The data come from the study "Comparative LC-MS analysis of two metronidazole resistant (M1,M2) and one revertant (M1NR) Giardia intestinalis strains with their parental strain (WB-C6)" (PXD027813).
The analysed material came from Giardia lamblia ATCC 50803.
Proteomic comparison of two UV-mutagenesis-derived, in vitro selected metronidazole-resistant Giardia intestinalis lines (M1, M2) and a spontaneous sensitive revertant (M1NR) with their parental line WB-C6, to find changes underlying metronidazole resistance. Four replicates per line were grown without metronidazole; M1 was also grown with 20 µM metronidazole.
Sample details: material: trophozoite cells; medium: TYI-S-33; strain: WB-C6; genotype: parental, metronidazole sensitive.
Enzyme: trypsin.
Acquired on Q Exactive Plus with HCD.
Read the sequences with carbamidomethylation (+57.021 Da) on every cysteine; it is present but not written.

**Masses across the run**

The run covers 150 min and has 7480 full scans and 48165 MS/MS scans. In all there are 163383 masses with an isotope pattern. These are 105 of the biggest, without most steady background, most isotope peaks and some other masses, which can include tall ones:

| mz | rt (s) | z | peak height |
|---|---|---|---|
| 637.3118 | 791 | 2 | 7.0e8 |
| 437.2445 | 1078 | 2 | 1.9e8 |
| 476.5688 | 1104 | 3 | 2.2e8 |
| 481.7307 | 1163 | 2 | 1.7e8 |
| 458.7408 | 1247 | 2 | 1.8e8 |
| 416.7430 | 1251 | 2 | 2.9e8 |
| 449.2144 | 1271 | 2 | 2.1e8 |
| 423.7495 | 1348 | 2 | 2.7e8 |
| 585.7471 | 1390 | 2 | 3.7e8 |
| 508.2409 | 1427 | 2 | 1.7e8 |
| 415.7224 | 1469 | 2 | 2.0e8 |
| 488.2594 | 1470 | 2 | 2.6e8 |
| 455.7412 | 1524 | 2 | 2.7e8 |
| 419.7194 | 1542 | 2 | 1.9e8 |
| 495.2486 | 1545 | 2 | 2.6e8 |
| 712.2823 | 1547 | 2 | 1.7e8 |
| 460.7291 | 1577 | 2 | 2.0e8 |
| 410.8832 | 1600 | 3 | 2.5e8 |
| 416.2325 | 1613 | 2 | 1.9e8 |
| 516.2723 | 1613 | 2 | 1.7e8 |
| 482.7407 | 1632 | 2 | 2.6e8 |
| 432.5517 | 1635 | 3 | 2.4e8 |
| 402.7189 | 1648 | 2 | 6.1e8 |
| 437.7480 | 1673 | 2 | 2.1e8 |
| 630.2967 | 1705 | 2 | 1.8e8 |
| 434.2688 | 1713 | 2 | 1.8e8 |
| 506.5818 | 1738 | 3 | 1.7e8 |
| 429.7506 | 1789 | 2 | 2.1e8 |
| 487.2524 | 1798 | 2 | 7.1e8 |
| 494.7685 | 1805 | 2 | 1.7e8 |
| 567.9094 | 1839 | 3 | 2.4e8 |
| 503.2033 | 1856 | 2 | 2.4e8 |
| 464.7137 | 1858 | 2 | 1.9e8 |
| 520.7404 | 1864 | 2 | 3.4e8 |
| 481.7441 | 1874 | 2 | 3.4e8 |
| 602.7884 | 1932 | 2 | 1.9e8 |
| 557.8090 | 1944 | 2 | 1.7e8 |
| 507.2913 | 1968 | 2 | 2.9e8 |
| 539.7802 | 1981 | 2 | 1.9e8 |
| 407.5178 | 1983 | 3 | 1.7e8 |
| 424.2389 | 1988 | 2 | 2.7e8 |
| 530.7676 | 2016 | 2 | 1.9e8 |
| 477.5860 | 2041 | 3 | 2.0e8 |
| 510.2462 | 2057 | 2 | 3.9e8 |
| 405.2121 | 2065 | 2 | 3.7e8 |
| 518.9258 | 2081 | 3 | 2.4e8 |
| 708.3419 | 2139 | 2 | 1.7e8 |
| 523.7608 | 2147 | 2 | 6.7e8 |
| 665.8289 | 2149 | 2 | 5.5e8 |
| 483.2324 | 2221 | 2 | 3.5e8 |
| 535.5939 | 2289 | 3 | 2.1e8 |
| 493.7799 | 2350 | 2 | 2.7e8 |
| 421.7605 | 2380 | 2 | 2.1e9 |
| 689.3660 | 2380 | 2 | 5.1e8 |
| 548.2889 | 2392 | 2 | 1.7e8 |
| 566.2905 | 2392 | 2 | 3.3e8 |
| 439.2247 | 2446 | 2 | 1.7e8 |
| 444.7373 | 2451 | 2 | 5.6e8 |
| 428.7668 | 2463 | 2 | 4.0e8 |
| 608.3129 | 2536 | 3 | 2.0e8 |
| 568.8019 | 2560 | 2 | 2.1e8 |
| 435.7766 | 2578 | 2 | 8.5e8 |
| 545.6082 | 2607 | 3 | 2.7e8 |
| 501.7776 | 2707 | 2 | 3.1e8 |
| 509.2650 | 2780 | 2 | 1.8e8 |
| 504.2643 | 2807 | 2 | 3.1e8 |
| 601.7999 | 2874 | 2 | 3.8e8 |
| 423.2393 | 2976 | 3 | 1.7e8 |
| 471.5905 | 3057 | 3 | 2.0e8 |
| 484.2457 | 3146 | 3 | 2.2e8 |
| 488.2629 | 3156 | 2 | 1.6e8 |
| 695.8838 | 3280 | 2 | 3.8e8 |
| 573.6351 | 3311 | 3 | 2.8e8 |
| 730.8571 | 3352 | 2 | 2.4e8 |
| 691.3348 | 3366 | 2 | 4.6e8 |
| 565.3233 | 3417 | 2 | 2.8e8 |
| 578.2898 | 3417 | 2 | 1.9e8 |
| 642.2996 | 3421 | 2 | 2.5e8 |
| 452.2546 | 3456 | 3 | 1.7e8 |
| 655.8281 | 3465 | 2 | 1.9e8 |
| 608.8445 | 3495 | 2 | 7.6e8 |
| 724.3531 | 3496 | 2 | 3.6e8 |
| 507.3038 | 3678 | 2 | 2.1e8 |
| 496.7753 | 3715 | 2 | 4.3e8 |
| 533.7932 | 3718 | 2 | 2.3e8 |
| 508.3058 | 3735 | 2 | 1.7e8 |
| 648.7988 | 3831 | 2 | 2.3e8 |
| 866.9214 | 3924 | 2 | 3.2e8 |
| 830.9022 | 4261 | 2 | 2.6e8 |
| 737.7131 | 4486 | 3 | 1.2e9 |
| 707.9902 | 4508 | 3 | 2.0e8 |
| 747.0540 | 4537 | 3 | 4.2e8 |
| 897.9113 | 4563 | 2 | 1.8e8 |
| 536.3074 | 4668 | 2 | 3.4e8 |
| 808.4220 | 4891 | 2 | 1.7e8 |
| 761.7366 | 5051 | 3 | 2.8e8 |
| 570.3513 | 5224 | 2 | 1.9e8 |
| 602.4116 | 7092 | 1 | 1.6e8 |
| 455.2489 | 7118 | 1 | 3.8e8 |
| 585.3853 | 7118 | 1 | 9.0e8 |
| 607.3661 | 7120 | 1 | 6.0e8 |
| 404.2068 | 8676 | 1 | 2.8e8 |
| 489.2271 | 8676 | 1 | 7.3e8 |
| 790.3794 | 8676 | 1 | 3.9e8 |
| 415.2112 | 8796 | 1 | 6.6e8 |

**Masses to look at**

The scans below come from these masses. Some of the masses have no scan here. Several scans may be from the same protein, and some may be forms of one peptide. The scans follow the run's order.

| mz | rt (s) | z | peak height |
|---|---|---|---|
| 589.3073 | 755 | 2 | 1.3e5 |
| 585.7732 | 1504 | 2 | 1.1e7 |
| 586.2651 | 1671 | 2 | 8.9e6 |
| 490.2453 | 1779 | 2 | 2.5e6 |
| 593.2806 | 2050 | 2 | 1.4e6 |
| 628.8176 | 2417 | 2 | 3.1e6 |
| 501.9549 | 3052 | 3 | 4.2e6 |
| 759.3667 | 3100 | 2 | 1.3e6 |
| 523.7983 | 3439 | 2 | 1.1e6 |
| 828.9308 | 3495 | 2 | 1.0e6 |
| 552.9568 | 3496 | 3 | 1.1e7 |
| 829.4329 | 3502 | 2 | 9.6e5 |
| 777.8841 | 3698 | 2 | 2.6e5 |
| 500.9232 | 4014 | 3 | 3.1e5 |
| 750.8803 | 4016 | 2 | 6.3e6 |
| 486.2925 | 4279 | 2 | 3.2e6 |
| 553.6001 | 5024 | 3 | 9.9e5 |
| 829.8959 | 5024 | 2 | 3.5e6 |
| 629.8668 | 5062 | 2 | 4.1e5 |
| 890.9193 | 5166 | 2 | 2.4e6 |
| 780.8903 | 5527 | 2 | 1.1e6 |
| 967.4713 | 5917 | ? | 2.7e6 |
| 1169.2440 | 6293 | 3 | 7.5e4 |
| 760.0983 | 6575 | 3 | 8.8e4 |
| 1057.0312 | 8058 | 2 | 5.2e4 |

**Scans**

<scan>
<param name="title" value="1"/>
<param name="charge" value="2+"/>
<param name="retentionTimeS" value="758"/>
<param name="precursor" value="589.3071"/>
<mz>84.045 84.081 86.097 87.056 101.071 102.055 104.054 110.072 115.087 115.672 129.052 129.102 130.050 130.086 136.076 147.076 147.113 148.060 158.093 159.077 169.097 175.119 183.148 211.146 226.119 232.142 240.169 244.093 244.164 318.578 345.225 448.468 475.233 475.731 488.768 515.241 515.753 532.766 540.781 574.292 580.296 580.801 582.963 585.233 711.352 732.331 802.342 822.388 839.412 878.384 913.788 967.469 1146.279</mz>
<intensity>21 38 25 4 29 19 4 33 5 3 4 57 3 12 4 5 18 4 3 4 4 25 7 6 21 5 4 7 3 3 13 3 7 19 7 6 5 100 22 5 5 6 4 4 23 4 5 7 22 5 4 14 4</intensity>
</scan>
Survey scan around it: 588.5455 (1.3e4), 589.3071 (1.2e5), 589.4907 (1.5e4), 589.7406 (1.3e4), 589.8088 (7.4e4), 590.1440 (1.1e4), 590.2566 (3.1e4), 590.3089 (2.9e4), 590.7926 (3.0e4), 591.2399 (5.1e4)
Peptide: LPQQHNDVAR
Match probability: 99%
From: DNA-directed RNA polymerase RPB3 (GL50803_007474, E2RTY7)
Ions assigned: [(175.119, "y1+"), (345.225, "y3+"), (574.292, "y5+"), (711.352, "y6+"), (839.412, "y7+"), (967.469, "y8+"), (532.766, "y9++"), (211.146, "b2+"), (158.093, "y1-NH3+"), (822.388, "y7-NH3+"), (475.233, "y8-H2O++"), (475.731, "y8-NH3++"), (183.148, "a2+"), (580.296, "precursor-H2O++"), (226.119, "int(PQ)"), (84.045, "immonium Q-NH3"), (86.097, "immonium L/I"), (87.056, "immonium N"), (101.071, "immonium Q"), (110.072, "immonium H"), (580.801, "precursor-H2O++ isotope")]

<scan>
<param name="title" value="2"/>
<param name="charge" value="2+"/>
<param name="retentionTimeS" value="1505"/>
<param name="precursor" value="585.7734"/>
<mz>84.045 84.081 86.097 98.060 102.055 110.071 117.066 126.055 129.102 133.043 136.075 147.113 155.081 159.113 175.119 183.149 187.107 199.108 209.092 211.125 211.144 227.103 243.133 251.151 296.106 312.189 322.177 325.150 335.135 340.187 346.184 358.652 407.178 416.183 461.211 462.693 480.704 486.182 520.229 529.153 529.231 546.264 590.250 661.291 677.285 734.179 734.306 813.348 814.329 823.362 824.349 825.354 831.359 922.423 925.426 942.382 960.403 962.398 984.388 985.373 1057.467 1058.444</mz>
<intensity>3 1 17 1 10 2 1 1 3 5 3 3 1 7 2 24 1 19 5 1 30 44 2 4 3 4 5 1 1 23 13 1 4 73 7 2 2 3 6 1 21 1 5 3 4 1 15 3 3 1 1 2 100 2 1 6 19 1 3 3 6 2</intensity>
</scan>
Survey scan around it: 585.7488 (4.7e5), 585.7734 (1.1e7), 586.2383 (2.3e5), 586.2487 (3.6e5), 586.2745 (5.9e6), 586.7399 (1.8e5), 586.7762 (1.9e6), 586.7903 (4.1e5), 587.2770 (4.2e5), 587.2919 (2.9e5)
Peptide: LPEPGSEDNGR
Match probability: 99%
From: GTPase activating protein for ARF (GL50803_002834, A8BNW2)
Ions assigned: [(175.119, "y1+"), (346.184, "y3+"), (461.211, "y4+"), (590.250, "y5+"), (677.285, "y6+"), (734.306, "y7+"), (831.359, "y8+"), (416.183, "y8++"), (960.403, "y9+"), (480.704, "y9++"), (529.231, "y10++"), (211.144, "b2+"), (340.187, "b3+"), (358.652, "y7-H2O++"), (813.348, "y8-H2O+"), (814.329, "y8-NH3+"), (407.178, "y8-H2O++"), (520.229, "y10-H2O++"), (322.177, "b3-H2O+"), (183.149, "a2+"), (312.189, "a3+"), (155.081, "int(PG)"), (199.108, "int(PE-CO)"), (209.092, "int(PE-H2O)"), (227.103, "int(PE)"), (486.182, "int(PGSED)"), (84.045, "immonium E-H2O"), (86.097, "immonium L/I"), (102.055, "immonium E")]

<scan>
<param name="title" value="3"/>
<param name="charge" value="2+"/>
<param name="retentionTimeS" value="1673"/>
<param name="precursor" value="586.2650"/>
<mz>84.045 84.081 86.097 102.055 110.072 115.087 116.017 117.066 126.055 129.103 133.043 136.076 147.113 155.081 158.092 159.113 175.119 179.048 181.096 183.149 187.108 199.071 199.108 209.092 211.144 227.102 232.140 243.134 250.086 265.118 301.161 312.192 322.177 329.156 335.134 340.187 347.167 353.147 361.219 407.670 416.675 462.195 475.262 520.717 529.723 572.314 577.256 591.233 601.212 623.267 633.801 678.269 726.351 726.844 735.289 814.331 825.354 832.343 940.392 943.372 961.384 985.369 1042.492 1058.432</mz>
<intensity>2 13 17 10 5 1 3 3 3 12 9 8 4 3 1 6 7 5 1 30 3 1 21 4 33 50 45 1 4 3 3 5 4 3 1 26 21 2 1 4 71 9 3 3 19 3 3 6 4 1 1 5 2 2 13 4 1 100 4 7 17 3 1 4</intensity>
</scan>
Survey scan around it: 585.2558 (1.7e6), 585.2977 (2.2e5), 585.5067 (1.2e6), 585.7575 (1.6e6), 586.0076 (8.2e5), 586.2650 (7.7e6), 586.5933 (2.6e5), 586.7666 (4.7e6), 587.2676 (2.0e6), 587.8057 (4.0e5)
Against scan 2, the neutral mass is about 0.98 Da heavier. Shared peaks include that scan's b2+, b3+ and y1+. Moved by the same mass: that scan's y3+ to 347.167, y4+ to 462.195, y5+ to 591.233, y6+ to 678.269, y7+ to 735.289.
Peptide: LPEPGSEDN[Deamidated]GR
Match probability: 99%
From: GTPase activating protein for ARF (GL50803_002834, A8BNW2)
Ions assigned: [(175.119, "y1+"), (232.140, "y2+"), (347.167, "y3+"), (462.195, "y4+"), (591.233, "y5+"), (678.269, "y6+"), (735.289, "y7+"), (832.343, "y8+"), (416.675, "y8++"), (961.384, "y9+"), (1058.432, "y10+"), (529.723, "y10++"), (211.144, "b2+"), (340.187, "b3+"), (825.354, "b8+"), (940.392, "b9+"), (158.092, "y1-NH3+"), (329.156, "y3-H2O+"), (814.331, "y8-H2O+"), (407.670, "y8-H2O++"), (943.372, "y9-H2O+"), (520.717, "y10-H2O++"), (322.177, "b3-H2O+"), (183.149, "a2+"), (312.192, "a3+"), (577.256, "precursor-H2O++"), (155.081, "int(PG)"), (199.108, "int(PE-CO)"), (209.092, "int(PE-H2O)"), (227.102, "int(PE)"), (601.212, "int(PGSEDN[Deamidated])"), (84.045, "immonium E-H2O"), (86.097, "immonium L/I"), (102.055, "immonium E")]

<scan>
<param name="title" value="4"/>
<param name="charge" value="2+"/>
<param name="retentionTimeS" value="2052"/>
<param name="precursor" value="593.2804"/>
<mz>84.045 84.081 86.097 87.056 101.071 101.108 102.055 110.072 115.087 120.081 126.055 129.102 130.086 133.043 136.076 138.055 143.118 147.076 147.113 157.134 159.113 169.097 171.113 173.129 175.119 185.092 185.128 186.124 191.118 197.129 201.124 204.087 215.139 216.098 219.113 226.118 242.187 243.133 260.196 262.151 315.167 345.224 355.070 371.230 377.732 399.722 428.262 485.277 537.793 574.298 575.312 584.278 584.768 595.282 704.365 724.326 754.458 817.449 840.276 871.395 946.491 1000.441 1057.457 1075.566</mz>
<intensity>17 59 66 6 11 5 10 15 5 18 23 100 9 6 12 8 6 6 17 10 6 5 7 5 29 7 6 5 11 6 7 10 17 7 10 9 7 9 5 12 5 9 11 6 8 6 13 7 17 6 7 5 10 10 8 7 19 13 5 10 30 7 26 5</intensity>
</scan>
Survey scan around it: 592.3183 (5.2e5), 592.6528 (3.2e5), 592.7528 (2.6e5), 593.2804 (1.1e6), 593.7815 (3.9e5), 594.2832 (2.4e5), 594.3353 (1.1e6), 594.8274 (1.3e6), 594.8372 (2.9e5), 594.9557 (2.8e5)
Peptide: KGEFESGFER
Match probability: 99%
From: Selenocysteine-specific translation elongation factor (GL50803_0017460, A8B9S8)
Ions assigned: [(175.119, "y1+"), (595.282, "y5+"), (724.326, "y6+"), (871.395, "y7+"), (1000.441, "y8+"), (1057.457, "y9+"), (186.124, "b2+"), (315.167, "b3+"), (169.097, "b2-NH3+"), (101.108, "a1+"), (584.278, "precursor-H2O++"), (584.768, "precursor-NH3++"), (84.045, "immonium E-H2O"), (84.081, "immonium K-NH3"), (102.055, "immonium E"), (120.081, "immonium F")]

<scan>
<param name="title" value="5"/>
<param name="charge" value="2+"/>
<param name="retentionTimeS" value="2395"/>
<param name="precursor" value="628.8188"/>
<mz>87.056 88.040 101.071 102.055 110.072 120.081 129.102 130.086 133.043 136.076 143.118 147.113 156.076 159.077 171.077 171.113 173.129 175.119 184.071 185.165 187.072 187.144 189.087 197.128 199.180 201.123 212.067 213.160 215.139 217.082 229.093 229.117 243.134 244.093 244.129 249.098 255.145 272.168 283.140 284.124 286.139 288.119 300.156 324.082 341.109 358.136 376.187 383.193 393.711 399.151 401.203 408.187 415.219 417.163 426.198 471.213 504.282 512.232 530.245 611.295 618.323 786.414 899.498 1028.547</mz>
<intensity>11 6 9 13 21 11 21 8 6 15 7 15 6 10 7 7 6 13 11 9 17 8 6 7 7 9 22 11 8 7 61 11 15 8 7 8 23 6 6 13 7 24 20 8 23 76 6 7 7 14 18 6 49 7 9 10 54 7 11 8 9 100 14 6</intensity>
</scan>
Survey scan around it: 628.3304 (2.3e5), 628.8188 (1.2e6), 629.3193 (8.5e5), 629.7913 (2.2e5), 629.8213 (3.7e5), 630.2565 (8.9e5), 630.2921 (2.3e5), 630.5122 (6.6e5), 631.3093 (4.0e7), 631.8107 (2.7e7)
Peptide: NNEIPANPPYK
Match probability: 99%
From: Uncharacterized protein (GL50803_006896, A8BLT1)
Ions assigned: [(147.113, "y1+"), (504.282, "y4+"), (618.323, "y5+"), (786.414, "y7+"), (393.711, "y7++"), (899.498, "y8+"), (1028.547, "y9+"), (229.093, "b2+"), (358.136, "b3+"), (129.102, "y1-H2O+"), (130.086, "y1-NH3+"), (212.067, "b2-NH3+"), (341.109, "b3-NH3+"), (87.056, "a1+"), (215.139, "int(EI-CO)"), (243.134, "int(EI)"), (244.093, "int(NE)"), (283.140, "int(PAN)"), (102.055, "immonium E"), (136.076, "immonium Y")]

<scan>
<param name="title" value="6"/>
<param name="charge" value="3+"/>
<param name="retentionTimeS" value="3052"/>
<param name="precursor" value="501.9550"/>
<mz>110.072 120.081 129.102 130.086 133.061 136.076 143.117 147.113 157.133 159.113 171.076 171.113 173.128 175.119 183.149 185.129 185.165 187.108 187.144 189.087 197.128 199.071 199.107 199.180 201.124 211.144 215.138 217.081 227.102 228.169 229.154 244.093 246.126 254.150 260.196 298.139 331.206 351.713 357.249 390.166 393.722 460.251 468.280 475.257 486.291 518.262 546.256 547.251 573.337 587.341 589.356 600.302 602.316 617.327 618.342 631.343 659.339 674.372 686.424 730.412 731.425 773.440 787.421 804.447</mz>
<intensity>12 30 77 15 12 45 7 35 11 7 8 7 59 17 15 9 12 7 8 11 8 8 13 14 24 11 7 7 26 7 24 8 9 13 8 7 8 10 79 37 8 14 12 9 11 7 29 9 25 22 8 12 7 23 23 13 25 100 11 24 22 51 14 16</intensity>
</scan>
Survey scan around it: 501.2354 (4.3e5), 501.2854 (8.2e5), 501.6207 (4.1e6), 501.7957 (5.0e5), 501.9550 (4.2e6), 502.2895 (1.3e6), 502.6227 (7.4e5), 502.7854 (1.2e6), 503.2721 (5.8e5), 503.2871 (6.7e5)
Peptide: VKPEYIVSTEPLK at M+1
Match probability: 99%
From: Selenocysteine-specific translation elongation factor (GL50803_0017460, A8B9S8)
Ions assigned: [(147.113, "y1+"), (260.196, "y2+"), (357.249, "y3+"), (486.291, "y4+"), (587.341, "y5+"), (674.372, "y6+"), (773.440, "y7+"), (228.169, "b2+"), (617.327, "b5+"), (730.412, "b6+"), (129.102, "y1-H2O+"), (130.086, "y1-NH3+"), (468.280, "y4-H2O+"), (211.144, "b2-NH3+"), (600.302, "b5-NH3+"), (390.166, "int(PEY)"), (518.262, "int(KPEY)"), (602.316, "int(PEYIV)"), (136.076, "immonium Y")]

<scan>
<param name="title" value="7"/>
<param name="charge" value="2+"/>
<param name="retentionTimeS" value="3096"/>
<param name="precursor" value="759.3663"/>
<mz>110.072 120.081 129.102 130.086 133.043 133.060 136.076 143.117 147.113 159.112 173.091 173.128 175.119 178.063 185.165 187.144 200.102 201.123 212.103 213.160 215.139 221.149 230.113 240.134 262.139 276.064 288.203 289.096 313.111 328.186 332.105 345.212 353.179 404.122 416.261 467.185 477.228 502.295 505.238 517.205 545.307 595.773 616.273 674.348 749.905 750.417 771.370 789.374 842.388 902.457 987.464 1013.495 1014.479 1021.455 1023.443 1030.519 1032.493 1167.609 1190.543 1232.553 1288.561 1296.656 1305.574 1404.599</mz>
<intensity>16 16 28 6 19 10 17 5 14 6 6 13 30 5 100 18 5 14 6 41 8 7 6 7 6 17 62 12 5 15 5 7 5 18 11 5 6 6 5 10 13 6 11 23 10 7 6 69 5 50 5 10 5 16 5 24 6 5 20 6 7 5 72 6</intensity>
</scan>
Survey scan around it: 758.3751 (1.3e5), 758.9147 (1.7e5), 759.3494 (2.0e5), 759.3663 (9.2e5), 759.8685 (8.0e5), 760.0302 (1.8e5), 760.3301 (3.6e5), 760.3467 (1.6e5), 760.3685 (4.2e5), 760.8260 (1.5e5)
Peptide: IVDCQIDEEQLR
Match probability: 99%
From: Biglycan (GL50803_005249, A8BR12)
Ions assigned: [(175.119, "y1+"), (288.203, "y2+"), (416.261, "y3+"), (545.307, "y4+"), (674.348, "y5+"), (789.374, "y6+"), (902.457, "y7+"), (1030.519, "y8+"), (1190.543, "y9+"), (595.773, "y9++"), (1305.574, "y10+"), (213.160, "b2+"), (328.186, "b3+"), (616.273, "b5+"), (771.370, "y6-H2O+"), (1013.495, "y8-NH3+"), (185.165, "a2+"), (276.064, "int(DC)"), (289.096, "int(CQ)"), (404.122, "int(DCQ)"), (517.205, "int(DCQI)"), (133.043, "immonium C(cam)")]

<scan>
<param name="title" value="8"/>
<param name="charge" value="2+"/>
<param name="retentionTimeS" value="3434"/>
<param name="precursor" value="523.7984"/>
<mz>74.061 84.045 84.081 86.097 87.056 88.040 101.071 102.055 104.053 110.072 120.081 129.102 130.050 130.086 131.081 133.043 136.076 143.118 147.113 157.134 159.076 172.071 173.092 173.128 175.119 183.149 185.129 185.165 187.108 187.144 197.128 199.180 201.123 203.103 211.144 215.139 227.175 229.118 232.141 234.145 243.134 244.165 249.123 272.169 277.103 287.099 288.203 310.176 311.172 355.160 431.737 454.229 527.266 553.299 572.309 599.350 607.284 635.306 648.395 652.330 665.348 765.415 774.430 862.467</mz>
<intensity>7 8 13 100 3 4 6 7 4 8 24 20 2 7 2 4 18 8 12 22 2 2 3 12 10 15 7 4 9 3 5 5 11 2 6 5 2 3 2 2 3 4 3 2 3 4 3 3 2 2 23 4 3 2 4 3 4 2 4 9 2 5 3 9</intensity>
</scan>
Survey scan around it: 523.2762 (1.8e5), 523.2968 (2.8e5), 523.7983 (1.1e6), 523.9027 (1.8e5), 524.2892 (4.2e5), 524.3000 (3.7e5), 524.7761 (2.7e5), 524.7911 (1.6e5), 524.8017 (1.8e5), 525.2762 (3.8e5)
Peptide: unknown

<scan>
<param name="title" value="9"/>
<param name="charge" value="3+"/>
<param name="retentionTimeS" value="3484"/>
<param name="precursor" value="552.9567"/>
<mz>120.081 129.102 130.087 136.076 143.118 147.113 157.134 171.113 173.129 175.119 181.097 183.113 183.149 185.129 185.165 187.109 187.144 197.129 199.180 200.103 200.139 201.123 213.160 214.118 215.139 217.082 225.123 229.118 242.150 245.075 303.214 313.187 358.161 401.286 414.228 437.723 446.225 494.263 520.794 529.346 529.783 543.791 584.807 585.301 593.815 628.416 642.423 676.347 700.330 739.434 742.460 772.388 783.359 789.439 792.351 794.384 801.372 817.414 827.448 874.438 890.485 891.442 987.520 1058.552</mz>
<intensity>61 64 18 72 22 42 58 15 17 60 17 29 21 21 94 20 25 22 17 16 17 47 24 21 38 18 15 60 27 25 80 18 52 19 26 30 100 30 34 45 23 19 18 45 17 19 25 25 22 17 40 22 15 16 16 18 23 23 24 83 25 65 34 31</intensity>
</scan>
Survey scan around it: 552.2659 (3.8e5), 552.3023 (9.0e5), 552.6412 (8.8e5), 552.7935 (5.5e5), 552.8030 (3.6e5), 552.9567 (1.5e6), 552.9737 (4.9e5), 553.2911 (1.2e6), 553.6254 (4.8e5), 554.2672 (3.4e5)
Peptide: LDEIQALGGNDLDKR
Match probability: 99%
From: GTPase activating protein for ARF (GL50803_002834, A8BNW2)
Ions assigned: [(175.119, "y1+"), (303.214, "y2+"), (817.414, "y7+"), (874.438, "y8+"), (437.723, "y8++"), (987.520, "y9+"), (494.263, "y9++"), (1058.552, "y10+"), (529.783, "y10++"), (593.815, "y11++"), (772.388, "y14++"), (229.118, "b2+"), (358.161, "b3+"), (584.807, "y11-H2O++"), (585.301, "y11-NH3++"), (201.123, "a2+"), (242.150, "int(ALG)"), (313.187, "int(IQA)")]
Likely also present: TTRDPETLNVQILR, 3+, precursor 552.64. Ions: y3+ 401.286, y4+ 529.346, y5+ 628.416, b6+ 700.330, y6+ 742.460, b7+ 801.372

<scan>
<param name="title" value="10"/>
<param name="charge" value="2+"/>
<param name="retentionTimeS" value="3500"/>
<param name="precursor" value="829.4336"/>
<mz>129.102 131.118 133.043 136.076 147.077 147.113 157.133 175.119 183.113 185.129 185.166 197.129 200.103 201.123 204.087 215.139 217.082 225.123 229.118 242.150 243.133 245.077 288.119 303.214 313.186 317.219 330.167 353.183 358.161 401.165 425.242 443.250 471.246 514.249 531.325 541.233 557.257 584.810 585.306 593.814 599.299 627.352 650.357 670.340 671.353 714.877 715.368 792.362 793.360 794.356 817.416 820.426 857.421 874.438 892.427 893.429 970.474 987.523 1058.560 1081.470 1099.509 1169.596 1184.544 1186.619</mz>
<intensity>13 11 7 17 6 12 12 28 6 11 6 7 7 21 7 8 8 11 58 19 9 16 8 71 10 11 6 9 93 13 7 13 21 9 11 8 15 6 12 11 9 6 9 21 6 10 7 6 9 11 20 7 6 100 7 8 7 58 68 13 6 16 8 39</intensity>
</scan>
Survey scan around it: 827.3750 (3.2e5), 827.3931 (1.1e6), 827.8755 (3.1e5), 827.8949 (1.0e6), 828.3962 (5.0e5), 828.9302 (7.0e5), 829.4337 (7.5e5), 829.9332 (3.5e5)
Peptide: LDEIQALGGNDLDKR at M+1
Match probability: 99%
From: GTPase activating protein for ARF (GL50803_002834, A8BNW2)
Ions assigned: [(175.119, "y1+"), (303.214, "y2+"), (531.325, "y4+"), (817.416, "y7+"), (874.438, "y8+"), (987.523, "y9+"), (1058.560, "y10+"), (1186.619, "y11+"), (593.814, "y11++"), (650.357, "y12++"), (714.877, "y13++"), (229.118, "b2+"), (358.161, "b3+"), (471.246, "b4+"), (599.299, "b5+"), (670.340, "b6+"), (1169.596, "y11-NH3+"), (584.810, "y11-H2O++"), (585.306, "y11-NH3++"), (201.123, "a2+"), (330.167, "a3+"), (443.250, "a4+"), (820.426, "precursor-NH3++"), (157.133, "int(AL-CO)"), (185.129, "int(AL)"), (200.103, "int(QA)"), (215.139, "int(EI-CO)"), (217.082, "int(DE-CO)"), (225.123, "int(EI-H2O)"), (242.150, "int(IQ)"), (243.133, "int(EI)"), (245.077, "int(DE)"), (313.186, "int(IQA)")]

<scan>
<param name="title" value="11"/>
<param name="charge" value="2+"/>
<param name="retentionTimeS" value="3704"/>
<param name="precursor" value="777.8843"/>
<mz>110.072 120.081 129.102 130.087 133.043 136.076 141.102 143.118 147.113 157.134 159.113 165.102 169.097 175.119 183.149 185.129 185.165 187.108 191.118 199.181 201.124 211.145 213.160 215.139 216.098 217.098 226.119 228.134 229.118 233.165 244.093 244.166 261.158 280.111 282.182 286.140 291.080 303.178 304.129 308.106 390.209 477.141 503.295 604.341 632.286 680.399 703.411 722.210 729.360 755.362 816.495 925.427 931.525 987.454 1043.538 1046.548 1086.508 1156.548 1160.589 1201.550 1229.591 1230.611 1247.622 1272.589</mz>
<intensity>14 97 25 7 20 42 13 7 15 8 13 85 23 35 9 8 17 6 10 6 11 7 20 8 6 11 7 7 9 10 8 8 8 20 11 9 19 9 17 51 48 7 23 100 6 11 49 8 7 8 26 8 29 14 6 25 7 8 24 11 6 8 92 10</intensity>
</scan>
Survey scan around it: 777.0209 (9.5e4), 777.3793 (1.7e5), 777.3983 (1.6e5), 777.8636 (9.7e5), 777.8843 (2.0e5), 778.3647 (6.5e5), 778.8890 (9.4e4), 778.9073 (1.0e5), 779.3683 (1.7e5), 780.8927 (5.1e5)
Peptide: VEGLNSSLGFESSTK
Match probability: 50%
Other possibilities: APLADVANTEYYAR at M+1, probability 25%
From: Uncharacterized protein (GL50803_008804, D3KH79), if the peptide is right
Ions assigned for the leading candidate: [(147.113, "y1+"), (755.362, "y7+"), (1156.548, "y11+"), (229.118, "b2+"), (286.140, "b3+"), (129.102, "y1-H2O+"), (130.087, "y1-NH3+"), (201.124, "a2+"), (120.081, "immonium F")]

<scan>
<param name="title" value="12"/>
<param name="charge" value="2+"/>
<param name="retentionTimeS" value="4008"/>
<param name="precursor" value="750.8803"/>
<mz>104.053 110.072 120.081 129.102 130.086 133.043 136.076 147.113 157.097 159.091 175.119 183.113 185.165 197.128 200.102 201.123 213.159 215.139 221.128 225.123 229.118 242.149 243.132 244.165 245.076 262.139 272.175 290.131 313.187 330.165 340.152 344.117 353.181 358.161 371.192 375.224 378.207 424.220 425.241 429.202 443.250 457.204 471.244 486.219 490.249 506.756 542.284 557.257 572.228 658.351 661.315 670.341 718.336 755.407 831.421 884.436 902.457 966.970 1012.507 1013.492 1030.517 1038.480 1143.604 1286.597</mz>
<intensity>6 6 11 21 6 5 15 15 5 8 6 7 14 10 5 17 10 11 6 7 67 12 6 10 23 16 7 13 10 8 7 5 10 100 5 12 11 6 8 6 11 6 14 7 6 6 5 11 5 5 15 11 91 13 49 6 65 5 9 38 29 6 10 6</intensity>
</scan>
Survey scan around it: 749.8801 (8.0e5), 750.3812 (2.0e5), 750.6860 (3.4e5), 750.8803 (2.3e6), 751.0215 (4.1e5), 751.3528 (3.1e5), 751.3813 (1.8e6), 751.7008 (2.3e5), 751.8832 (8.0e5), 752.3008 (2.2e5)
Against scan 9, the neutral mass is about 156.10 Da lighter. Shared peaks include that scan's b2+ and b3+. Shifted by that mass: scan 9's y2+ to 147.113 (y1+ here), y7+ to 661.315 (y6+ here), y8+ to 718.336 (y7+ here), y9+ to 831.421 (y8+ here), y10+ to 902.457 (y9+ here).
Peptide: LDEIQALGGNDLDK
Match probability: 99%
From: GTPase activating protein for ARF (GL50803_002834, A8BNW2)
Ions assigned: [(147.113, "y1+"), (262.139, "y2+"), (375.224, "y3+"), (490.249, "y4+"), (661.315, "y6+"), (718.336, "y7+"), (831.421, "y8+"), (902.457, "y9+"), (1030.517, "y10+"), (1143.604, "y11+"), (229.118, "b2+"), (358.161, "b3+"), (471.244, "b4+"), (670.341, "b6+"), (129.102, "y1-H2O+"), (130.086, "y1-NH3+"), (1012.507, "y10-H2O+"), (1013.492, "y10-NH3+"), (506.756, "y10-H2O++"), (340.152, "b3-H2O+"), (201.123, "a2+"), (330.165, "a3+"), (443.250, "a4+"), (200.102, "int(QA)"), (215.139, "int(EI-CO)"), (225.123, "int(EI-H2O)"), (242.149, "int(IQ)"), (243.132, "int(EI)"), (245.076, "int(DE)"), (313.187, "int(IQA)"), (344.117, "int(GGND)"), (353.181, "int(EIQ-H2O)"), (371.192, "int(EIQ)"), (486.219, "int(DEIQ)")]

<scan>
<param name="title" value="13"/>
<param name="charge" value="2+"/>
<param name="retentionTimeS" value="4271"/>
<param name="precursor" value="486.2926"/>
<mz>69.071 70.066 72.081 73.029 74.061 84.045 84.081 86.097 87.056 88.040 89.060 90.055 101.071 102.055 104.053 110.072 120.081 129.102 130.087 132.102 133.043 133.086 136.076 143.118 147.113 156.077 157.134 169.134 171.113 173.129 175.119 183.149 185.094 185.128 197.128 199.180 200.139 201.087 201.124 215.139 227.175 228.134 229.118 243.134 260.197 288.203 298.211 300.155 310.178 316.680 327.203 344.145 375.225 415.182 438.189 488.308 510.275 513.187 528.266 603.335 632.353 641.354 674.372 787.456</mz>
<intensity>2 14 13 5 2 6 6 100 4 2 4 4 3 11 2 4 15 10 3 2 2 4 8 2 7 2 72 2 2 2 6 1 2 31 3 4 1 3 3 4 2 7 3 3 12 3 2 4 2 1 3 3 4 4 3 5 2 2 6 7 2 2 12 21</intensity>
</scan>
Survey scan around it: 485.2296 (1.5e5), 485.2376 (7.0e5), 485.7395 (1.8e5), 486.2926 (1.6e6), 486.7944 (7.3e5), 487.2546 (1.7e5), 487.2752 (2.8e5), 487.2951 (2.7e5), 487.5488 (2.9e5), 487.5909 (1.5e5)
Peptide: AILADLDLK
Match probability: 99%
From: Selenocysteine-specific translation elongation factor (GL50803_0017460, A8B9S8)
Ions assigned: [(147.113, "y1+"), (260.197, "y2+"), (375.225, "y3+"), (488.308, "y4+"), (603.335, "y5+"), (674.372, "y6+"), (787.456, "y7+"), (185.128, "b2+"), (298.211, "b3+"), (129.102, "y1-H2O+"), (130.087, "y1-NH3+"), (157.134, "a2+"), (199.180, "int(IL-CO)"), (201.124, "int(DL-CO)"), (227.175, "int(IL)"), (229.118, "int(DL)"), (300.155, "int(LAD)"), (344.145, "int(DLD)"), (415.182, "int(ADLD)"), (84.081, "immonium K-NH3"), (86.097, "immonium L/I"), (88.040, "immonium D")]

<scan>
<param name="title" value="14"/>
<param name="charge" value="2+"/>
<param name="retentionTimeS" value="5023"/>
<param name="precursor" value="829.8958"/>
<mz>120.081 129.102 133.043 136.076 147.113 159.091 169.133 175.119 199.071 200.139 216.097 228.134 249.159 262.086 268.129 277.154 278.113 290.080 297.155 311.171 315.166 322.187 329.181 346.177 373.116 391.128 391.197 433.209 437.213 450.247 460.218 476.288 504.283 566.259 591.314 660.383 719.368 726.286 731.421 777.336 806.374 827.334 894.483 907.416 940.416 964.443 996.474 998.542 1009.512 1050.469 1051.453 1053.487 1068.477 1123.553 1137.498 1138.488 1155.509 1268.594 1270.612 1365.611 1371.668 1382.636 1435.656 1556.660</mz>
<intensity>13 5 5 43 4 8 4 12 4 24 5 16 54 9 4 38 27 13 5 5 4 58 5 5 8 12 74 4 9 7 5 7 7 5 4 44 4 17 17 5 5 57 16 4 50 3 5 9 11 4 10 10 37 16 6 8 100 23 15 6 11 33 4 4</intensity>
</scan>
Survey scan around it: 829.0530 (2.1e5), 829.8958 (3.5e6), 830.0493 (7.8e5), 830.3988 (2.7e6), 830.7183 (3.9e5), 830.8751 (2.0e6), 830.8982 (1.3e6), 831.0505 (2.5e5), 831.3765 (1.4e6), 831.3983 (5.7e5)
Peptide: IYNLSQLTCEDFR
Match probability: 99%
From: Uncharacterized protein (GL50803_006896, A8BLT1)
Ions assigned: [(175.119, "y1+"), (322.187, "y2+"), (437.213, "y3+"), (566.259, "y4+"), (726.286, "y5+"), (827.334, "y6+"), (940.416, "y7+"), (1068.477, "y8+"), (1155.509, "y9+"), (1268.594, "y10+"), (1382.636, "y11+"), (277.154, "b2+"), (391.197, "b3+"), (504.283, "b4+"), (591.314, "b5+"), (719.368, "b6+"), (1050.469, "y8-H2O+"), (1051.453, "y8-NH3+"), (1137.498, "y9-H2O+"), (1138.488, "y9-NH3+"), (1365.611, "y11-NH3+"), (249.159, "a2+"), (476.288, "a4+"), (200.139, "int(NL-CO)"), (216.097, "int(SQ)"), (228.134, "int(NL)"), (262.086, "int(TC)"), (278.113, "int(YN)"), (290.080, "int(CE)"), (297.155, "int(NLS-H2O)"), (311.171, "int(LSQ-H2O)"), (315.166, "int(NLS)"), (329.181, "int(LSQ)"), (373.116, "int(TCE-H2O)"), (391.128, "int(TCE)"), (120.081, "immonium F"), (133.043, "immonium C(cam)"), (136.076, "immonium Y")]

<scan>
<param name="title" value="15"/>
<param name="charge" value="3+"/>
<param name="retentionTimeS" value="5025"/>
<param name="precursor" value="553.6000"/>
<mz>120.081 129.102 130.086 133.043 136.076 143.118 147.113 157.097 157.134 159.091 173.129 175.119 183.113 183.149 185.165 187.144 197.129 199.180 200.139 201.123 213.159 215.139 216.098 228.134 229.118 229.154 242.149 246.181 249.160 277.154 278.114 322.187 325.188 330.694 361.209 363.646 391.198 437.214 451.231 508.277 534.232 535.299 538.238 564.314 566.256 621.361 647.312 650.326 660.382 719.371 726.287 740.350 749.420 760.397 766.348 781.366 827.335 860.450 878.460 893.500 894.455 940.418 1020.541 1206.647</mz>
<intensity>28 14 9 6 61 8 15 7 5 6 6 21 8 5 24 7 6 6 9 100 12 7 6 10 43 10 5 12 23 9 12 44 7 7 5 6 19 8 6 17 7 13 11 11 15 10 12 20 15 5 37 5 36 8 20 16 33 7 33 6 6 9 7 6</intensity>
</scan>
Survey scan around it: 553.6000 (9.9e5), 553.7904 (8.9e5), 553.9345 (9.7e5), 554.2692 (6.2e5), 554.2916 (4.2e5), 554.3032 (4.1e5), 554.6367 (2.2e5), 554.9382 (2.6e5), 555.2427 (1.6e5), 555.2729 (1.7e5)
Same neutral mass as scan 14, in a different charge state and at about the same time. Recurring here: scan 14's b6+, y1+, y2+, y3+, y4+, y5+, y6+ and y7+.
Peptide: IYNLSQLTCEDFR
Match probability: 99%
From: Uncharacterized protein (GL50803_006896, A8BLT1)
Ions assigned: [(175.119, "y1+"), (322.187, "y2+"), (437.214, "y3+"), (566.256, "y4+"), (726.287, "y5+"), (363.646, "y5++"), (827.335, "y6+"), (940.418, "y7+"), (277.154, "b2+"), (391.198, "b3+"), (719.371, "b6+"), (249.160, "a2+"), (120.081, "immonium F"), (133.043, "immonium C(cam)"), (136.076, "immonium Y")]
Likely also present: DLEGAIFDVK, 2+, precursor 553.79. Ions: y1+ 147.113, b2+ 229.118, y2+ 246.181, y3+ 361.209, y4+ 508.277, y5+ 621.361, y7+ 749.420, y8+ 878.460

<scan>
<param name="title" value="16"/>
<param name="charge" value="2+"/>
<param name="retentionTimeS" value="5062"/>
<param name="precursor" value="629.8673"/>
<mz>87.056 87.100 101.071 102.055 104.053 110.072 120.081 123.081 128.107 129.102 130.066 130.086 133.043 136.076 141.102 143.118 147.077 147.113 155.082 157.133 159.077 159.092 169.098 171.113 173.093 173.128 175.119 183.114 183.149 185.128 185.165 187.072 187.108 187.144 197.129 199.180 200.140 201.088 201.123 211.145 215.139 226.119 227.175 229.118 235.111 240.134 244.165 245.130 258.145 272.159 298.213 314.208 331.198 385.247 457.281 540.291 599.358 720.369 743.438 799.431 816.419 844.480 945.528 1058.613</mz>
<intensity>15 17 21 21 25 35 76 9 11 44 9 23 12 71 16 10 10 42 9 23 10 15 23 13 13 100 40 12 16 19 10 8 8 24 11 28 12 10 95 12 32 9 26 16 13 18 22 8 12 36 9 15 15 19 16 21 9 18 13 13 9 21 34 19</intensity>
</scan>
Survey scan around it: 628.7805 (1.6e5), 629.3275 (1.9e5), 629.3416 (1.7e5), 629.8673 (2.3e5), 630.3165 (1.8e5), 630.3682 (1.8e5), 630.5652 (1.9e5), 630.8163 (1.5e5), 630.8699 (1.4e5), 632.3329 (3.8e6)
Peptide: SILTTLAEVSPK
Match probability: 99%
From: Uncharacterized protein (GL50803_0039210, A0A644EXQ8)
Ions assigned: [(147.113, "y1+"), (244.165, "y2+"), (331.198, "y3+"), (743.438, "y7+"), (844.480, "y8+"), (945.528, "y9+"), (1058.613, "y10+"), (201.123, "b2+"), (314.208, "b3+"), (129.102, "y1-H2O+"), (130.086, "y1-NH3+"), (183.114, "b2-H2O+"), (173.128, "a2+"), (102.055, "immonium E")]

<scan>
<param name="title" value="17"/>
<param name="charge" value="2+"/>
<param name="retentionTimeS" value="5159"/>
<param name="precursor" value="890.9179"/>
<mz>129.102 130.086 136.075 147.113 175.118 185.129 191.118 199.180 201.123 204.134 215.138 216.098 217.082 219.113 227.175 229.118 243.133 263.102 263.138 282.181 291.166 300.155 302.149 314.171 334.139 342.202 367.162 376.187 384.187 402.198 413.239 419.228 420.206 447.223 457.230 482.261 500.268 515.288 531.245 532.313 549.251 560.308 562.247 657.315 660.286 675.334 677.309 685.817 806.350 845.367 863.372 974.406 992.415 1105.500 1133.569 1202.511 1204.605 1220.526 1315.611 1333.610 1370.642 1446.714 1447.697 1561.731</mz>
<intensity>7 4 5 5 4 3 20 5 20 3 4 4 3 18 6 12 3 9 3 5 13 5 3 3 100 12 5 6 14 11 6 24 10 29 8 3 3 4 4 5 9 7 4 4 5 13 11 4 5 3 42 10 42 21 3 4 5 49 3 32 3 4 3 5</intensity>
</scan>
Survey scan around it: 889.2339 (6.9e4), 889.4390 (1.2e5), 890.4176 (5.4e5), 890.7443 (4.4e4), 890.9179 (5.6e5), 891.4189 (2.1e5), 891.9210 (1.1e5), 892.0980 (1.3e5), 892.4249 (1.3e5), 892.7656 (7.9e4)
Peptide: AFDILDIEGEQEEGSK at M+1
Match probability: 99%
From: Selenocysteine-specific translation elongation factor (GL50803_0017460, A8B9S8)
Ions assigned: [(147.113, "y1+"), (291.166, "y3+"), (420.206, "y4+"), (549.251, "y5+"), (677.309, "y6+"), (806.350, "y7+"), (863.372, "y8+"), (992.415, "y9+"), (1105.500, "y10+"), (1220.526, "y11+"), (1333.610, "y12+"), (1561.731, "y14+"), (219.113, "b2+"), (334.139, "b3+"), (447.223, "b4+"), (560.308, "b5+"), (675.334, "b6+"), (129.102, "y1-H2O+"), (130.086, "y1-NH3+"), (402.198, "y4-H2O+"), (531.245, "y5-H2O+"), (660.286, "y6-NH3+"), (845.367, "y8-H2O+"), (974.406, "y9-H2O+"), (1202.511, "y11-H2O+"), (1315.611, "y12-H2O+"), (191.118, "a2+"), (419.228, "a4+"), (532.313, "a5+"), (199.180, "int(IL-CO)"), (201.123, "int(DI-CO)"), (215.138, "int(IE-CO)"), (227.175, "int(IL)"), (229.118, "int(DI)"), (243.133, "int(IE)"), (263.102, "int(FD)"), (300.155, "int(IEG)"), (342.202, "int(DIL)"), (376.187, "int(FDI)"), (457.230, "int(DILD)")]

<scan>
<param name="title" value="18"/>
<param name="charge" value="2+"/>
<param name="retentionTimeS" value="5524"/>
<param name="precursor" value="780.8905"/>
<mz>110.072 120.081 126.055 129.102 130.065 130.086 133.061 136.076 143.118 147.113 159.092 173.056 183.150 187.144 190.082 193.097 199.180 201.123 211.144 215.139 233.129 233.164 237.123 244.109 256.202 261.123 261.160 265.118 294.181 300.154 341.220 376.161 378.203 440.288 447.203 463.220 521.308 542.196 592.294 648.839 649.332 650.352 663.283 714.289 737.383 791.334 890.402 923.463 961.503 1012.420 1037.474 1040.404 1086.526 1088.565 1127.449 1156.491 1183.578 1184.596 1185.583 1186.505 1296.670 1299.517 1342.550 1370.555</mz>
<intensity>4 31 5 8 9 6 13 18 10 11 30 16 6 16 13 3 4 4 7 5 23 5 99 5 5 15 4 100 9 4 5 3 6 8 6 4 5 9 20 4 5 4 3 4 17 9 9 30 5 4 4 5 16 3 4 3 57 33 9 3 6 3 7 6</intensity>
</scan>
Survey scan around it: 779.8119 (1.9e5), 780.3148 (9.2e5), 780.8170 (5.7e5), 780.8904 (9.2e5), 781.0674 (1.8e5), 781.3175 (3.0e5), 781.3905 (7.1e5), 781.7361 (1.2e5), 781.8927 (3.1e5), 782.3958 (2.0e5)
Peptide: TYLPYWSEQVFK
Match probability: 99%
From: GTPase activating protein for ARF (GL50803_002834, A8BNW2)
Ions assigned: [(147.113, "y1+"), (294.181, "y2+"), (521.308, "y4+"), (650.352, "y5+"), (737.383, "y6+"), (923.463, "y7+"), (1086.526, "y8+"), (1183.578, "y9+"), (592.294, "y9++"), (1296.670, "y10+"), (648.839, "y10++"), (265.118, "b2+"), (378.203, "b3+"), (129.102, "y1-H2O+"), (130.086, "y1-NH3+"), (237.123, "a2+"), (183.150, "int(LP-CO)"), (211.144, "int(LP)"), (233.129, "int(PY-CO)"), (261.123, "int(PY)"), (447.203, "int(PYW)"), (791.334, "int(PYWSEQ)"), (120.081, "immonium F"), (136.076, "immonium Y"), (159.092, "immonium W")]

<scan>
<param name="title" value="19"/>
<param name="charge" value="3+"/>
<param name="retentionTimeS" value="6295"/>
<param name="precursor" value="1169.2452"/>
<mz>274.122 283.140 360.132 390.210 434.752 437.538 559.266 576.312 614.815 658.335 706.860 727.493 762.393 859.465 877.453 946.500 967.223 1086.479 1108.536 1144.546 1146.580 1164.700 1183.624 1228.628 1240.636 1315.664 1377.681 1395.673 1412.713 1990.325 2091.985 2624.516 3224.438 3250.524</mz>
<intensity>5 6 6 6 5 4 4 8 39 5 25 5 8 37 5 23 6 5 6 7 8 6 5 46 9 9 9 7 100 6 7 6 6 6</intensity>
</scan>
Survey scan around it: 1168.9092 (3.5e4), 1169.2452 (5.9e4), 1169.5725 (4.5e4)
Peptide: VKDDIWEFLTEGSVICAQPSPGQSPSVSVTNR at M+2
Match probability: 90%
From: Selenocysteine-specific translation elongation factor (GL50803_0017460, A8B9S8)
Ions assigned: [(390.210, "y3+"), (576.312, "y5+"), (859.465, "y8+"), (946.500, "y9+"), (1228.628, "y12+"), (614.815, "y12++"), (1315.664, "y13+"), (658.335, "y13++"), (1412.713, "y14+"), (706.860, "y14++"), (1146.580, "b9+"), (2091.985, "b18+"), (1395.673, "y14-NH3+"), (274.122, "int(IC)"), (283.140, "int(PGQ)"), (360.132, "int(CAQ)")]

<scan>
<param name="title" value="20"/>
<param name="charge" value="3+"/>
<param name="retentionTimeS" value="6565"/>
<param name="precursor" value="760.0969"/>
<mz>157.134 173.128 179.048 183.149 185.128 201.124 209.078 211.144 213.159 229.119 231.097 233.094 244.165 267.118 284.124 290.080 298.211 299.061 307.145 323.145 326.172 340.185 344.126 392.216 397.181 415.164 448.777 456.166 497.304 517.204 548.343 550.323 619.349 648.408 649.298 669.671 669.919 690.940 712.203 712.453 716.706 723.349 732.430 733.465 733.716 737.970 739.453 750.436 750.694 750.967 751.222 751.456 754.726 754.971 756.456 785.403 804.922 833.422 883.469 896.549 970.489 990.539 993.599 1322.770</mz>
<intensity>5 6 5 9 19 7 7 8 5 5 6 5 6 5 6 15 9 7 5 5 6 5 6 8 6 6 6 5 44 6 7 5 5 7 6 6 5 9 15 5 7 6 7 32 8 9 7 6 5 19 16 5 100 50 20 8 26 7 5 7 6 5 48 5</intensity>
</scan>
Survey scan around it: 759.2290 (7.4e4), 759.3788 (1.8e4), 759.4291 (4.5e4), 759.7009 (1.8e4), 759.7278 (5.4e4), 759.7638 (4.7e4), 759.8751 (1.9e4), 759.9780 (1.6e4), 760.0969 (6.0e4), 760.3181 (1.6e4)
Peptide: ALILSDNNITEVPPLLESIPK at M+2
Match probability: 60%
From: Biglycan (GL50803_005249, A8BR12), if the peptide is right
Ions assigned: [(244.165, "y2+"), (896.549, "y8+"), (448.777, "y8++"), (993.599, "y9+"), (497.304, "y9++"), (1322.770, "y12+"), (185.128, "b2+"), (298.211, "b3+"), (157.134, "a2+"), (326.172, "int(EVP)"), (550.323, "int(PPLLE)")]

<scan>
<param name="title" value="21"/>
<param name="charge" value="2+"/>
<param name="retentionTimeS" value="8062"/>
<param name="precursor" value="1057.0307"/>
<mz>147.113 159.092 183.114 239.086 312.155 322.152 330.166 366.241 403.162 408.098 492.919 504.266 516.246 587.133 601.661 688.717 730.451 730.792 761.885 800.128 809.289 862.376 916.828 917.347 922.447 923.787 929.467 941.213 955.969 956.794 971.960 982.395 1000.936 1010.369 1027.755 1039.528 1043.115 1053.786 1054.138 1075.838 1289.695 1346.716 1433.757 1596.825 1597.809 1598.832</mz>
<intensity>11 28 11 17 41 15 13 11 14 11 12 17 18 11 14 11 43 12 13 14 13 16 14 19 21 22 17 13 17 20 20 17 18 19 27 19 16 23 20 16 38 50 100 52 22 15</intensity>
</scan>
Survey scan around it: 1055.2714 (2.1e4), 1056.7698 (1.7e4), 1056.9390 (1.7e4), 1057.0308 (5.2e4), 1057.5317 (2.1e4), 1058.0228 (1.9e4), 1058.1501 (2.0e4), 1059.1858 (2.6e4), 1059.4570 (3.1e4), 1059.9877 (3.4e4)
Peptide: LSEWYSGPSFLDLLDELK at M+1
Match probability: 90%
From: Selenocysteine-specific translation elongation factor (GL50803_0017460, A8B9S8)
Ions assigned: [(147.113, "y1+"), (504.266, "y4+"), (1289.695, "y11+"), (1346.716, "y12+"), (1433.757, "y13+"), (1596.825, "y14+"), (330.166, "b3+"), (516.246, "b4+"), (183.114, "b2-H2O+"), (312.155, "b3-H2O+"), (403.162, "int(SEW)"), (159.092, "immonium W")]

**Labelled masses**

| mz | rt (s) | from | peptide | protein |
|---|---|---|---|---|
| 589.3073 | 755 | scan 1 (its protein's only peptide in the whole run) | LPQQHNDVAR | DNA-directed RNA polymerase RPB3 (E2RTY7) (rests on one peptide) |
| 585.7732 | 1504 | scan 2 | LPEPGSEDNGR | GTPase activating protein for ARF (A8BNW2) |
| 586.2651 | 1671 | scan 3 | LPEPGSEDN[Deamidated]GR | GTPase activating protein for ARF (A8BNW2) |
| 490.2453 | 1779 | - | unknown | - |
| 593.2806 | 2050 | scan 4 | KGEFESGFER | Selenocysteine-specific translation elongation factor (A8B9S8) |
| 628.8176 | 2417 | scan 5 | NNEIPANPPYK | Uncharacterized protein (A8BLT1) |
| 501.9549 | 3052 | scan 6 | VKPEYIVSTEPLK at M+1 | Selenocysteine-specific translation elongation factor (A8B9S8) |
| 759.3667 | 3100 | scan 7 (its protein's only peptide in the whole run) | IVDCQIDEEQLR | Biglycan (A8BR12) (rests on one peptide) |
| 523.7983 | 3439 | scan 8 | unknown | - |
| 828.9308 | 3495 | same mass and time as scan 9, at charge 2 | LDEIQALGGNDLDKR | GTPase activating protein for ARF (A8BNW2) |
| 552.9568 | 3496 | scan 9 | LDEIQALGGNDLDKR | GTPase activating protein for ARF (A8BNW2) |
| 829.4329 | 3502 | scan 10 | LDEIQALGGNDLDKR at M+1 | GTPase activating protein for ARF (A8BNW2) |
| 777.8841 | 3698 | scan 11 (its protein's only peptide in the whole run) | VEGLNSSLGFESSTK (uncertain) | Uncharacterized protein (D3KH79), if the peptide is right (rests on one peptide) |
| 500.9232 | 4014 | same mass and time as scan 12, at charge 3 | LDEIQALGGNDLDK | GTPase activating protein for ARF (A8BNW2) |
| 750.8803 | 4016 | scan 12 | LDEIQALGGNDLDK | GTPase activating protein for ARF (A8BNW2) |
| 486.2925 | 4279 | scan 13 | AILADLDLK | Selenocysteine-specific translation elongation factor (A8B9S8) |
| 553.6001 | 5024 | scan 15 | IYNLSQLTCEDFR | Uncharacterized protein (A8BLT1) |
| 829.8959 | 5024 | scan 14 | IYNLSQLTCEDFR | Uncharacterized protein (A8BLT1) |
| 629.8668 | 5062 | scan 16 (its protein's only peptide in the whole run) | SILTTLAEVSPK | Uncharacterized protein (A0A644EXQ8) (rests on one peptide) |
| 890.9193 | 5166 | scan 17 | AFDILDIEGEQEEGSK at M+1 | Selenocysteine-specific translation elongation factor (A8B9S8) |
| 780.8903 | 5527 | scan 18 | TYLPYWSEQVFK | GTPase activating protein for ARF (A8BNW2) |
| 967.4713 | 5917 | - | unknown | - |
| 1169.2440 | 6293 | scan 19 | VKDDIWEFLTEGSVICAQPSPGQSPSVSVTNR at M+2 | Selenocysteine-specific translation elongation factor (A8B9S8) |
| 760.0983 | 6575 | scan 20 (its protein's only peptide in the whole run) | ALILSDNNITEVPPLLESIPK at M+2 (uncertain) | Biglycan (A8BR12), if the peptide is right (rests on one peptide) |
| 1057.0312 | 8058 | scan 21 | LSEWYSGPSFLDLLDELK at M+1 | Selenocysteine-specific translation elongation factor (A8B9S8) |

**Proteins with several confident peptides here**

- Scans 2, 3, 9, 10, 12 and 18: 4 peptides of GTPase activating protein for ARF (GL50803_002834, A8BNW2). These scans cover residues 69-106 of its 398 residues.
- Scans 4, 6, 13, 17, 19 and 21: 6 peptides of Selenocysteine-specific translation elongation factor (GL50803_0017460, A8B9S8). These scans cover residues 130-139, 221-238, 286-301, 315-346, 383-391 and 395-407 of its 465 residues.
- Scans 5, 14 and 15: 2 peptides of Uncharacterized protein (GL50803_006896, A8BLT1). These scans cover residues 41-51 and 54-66 of its 284 residues.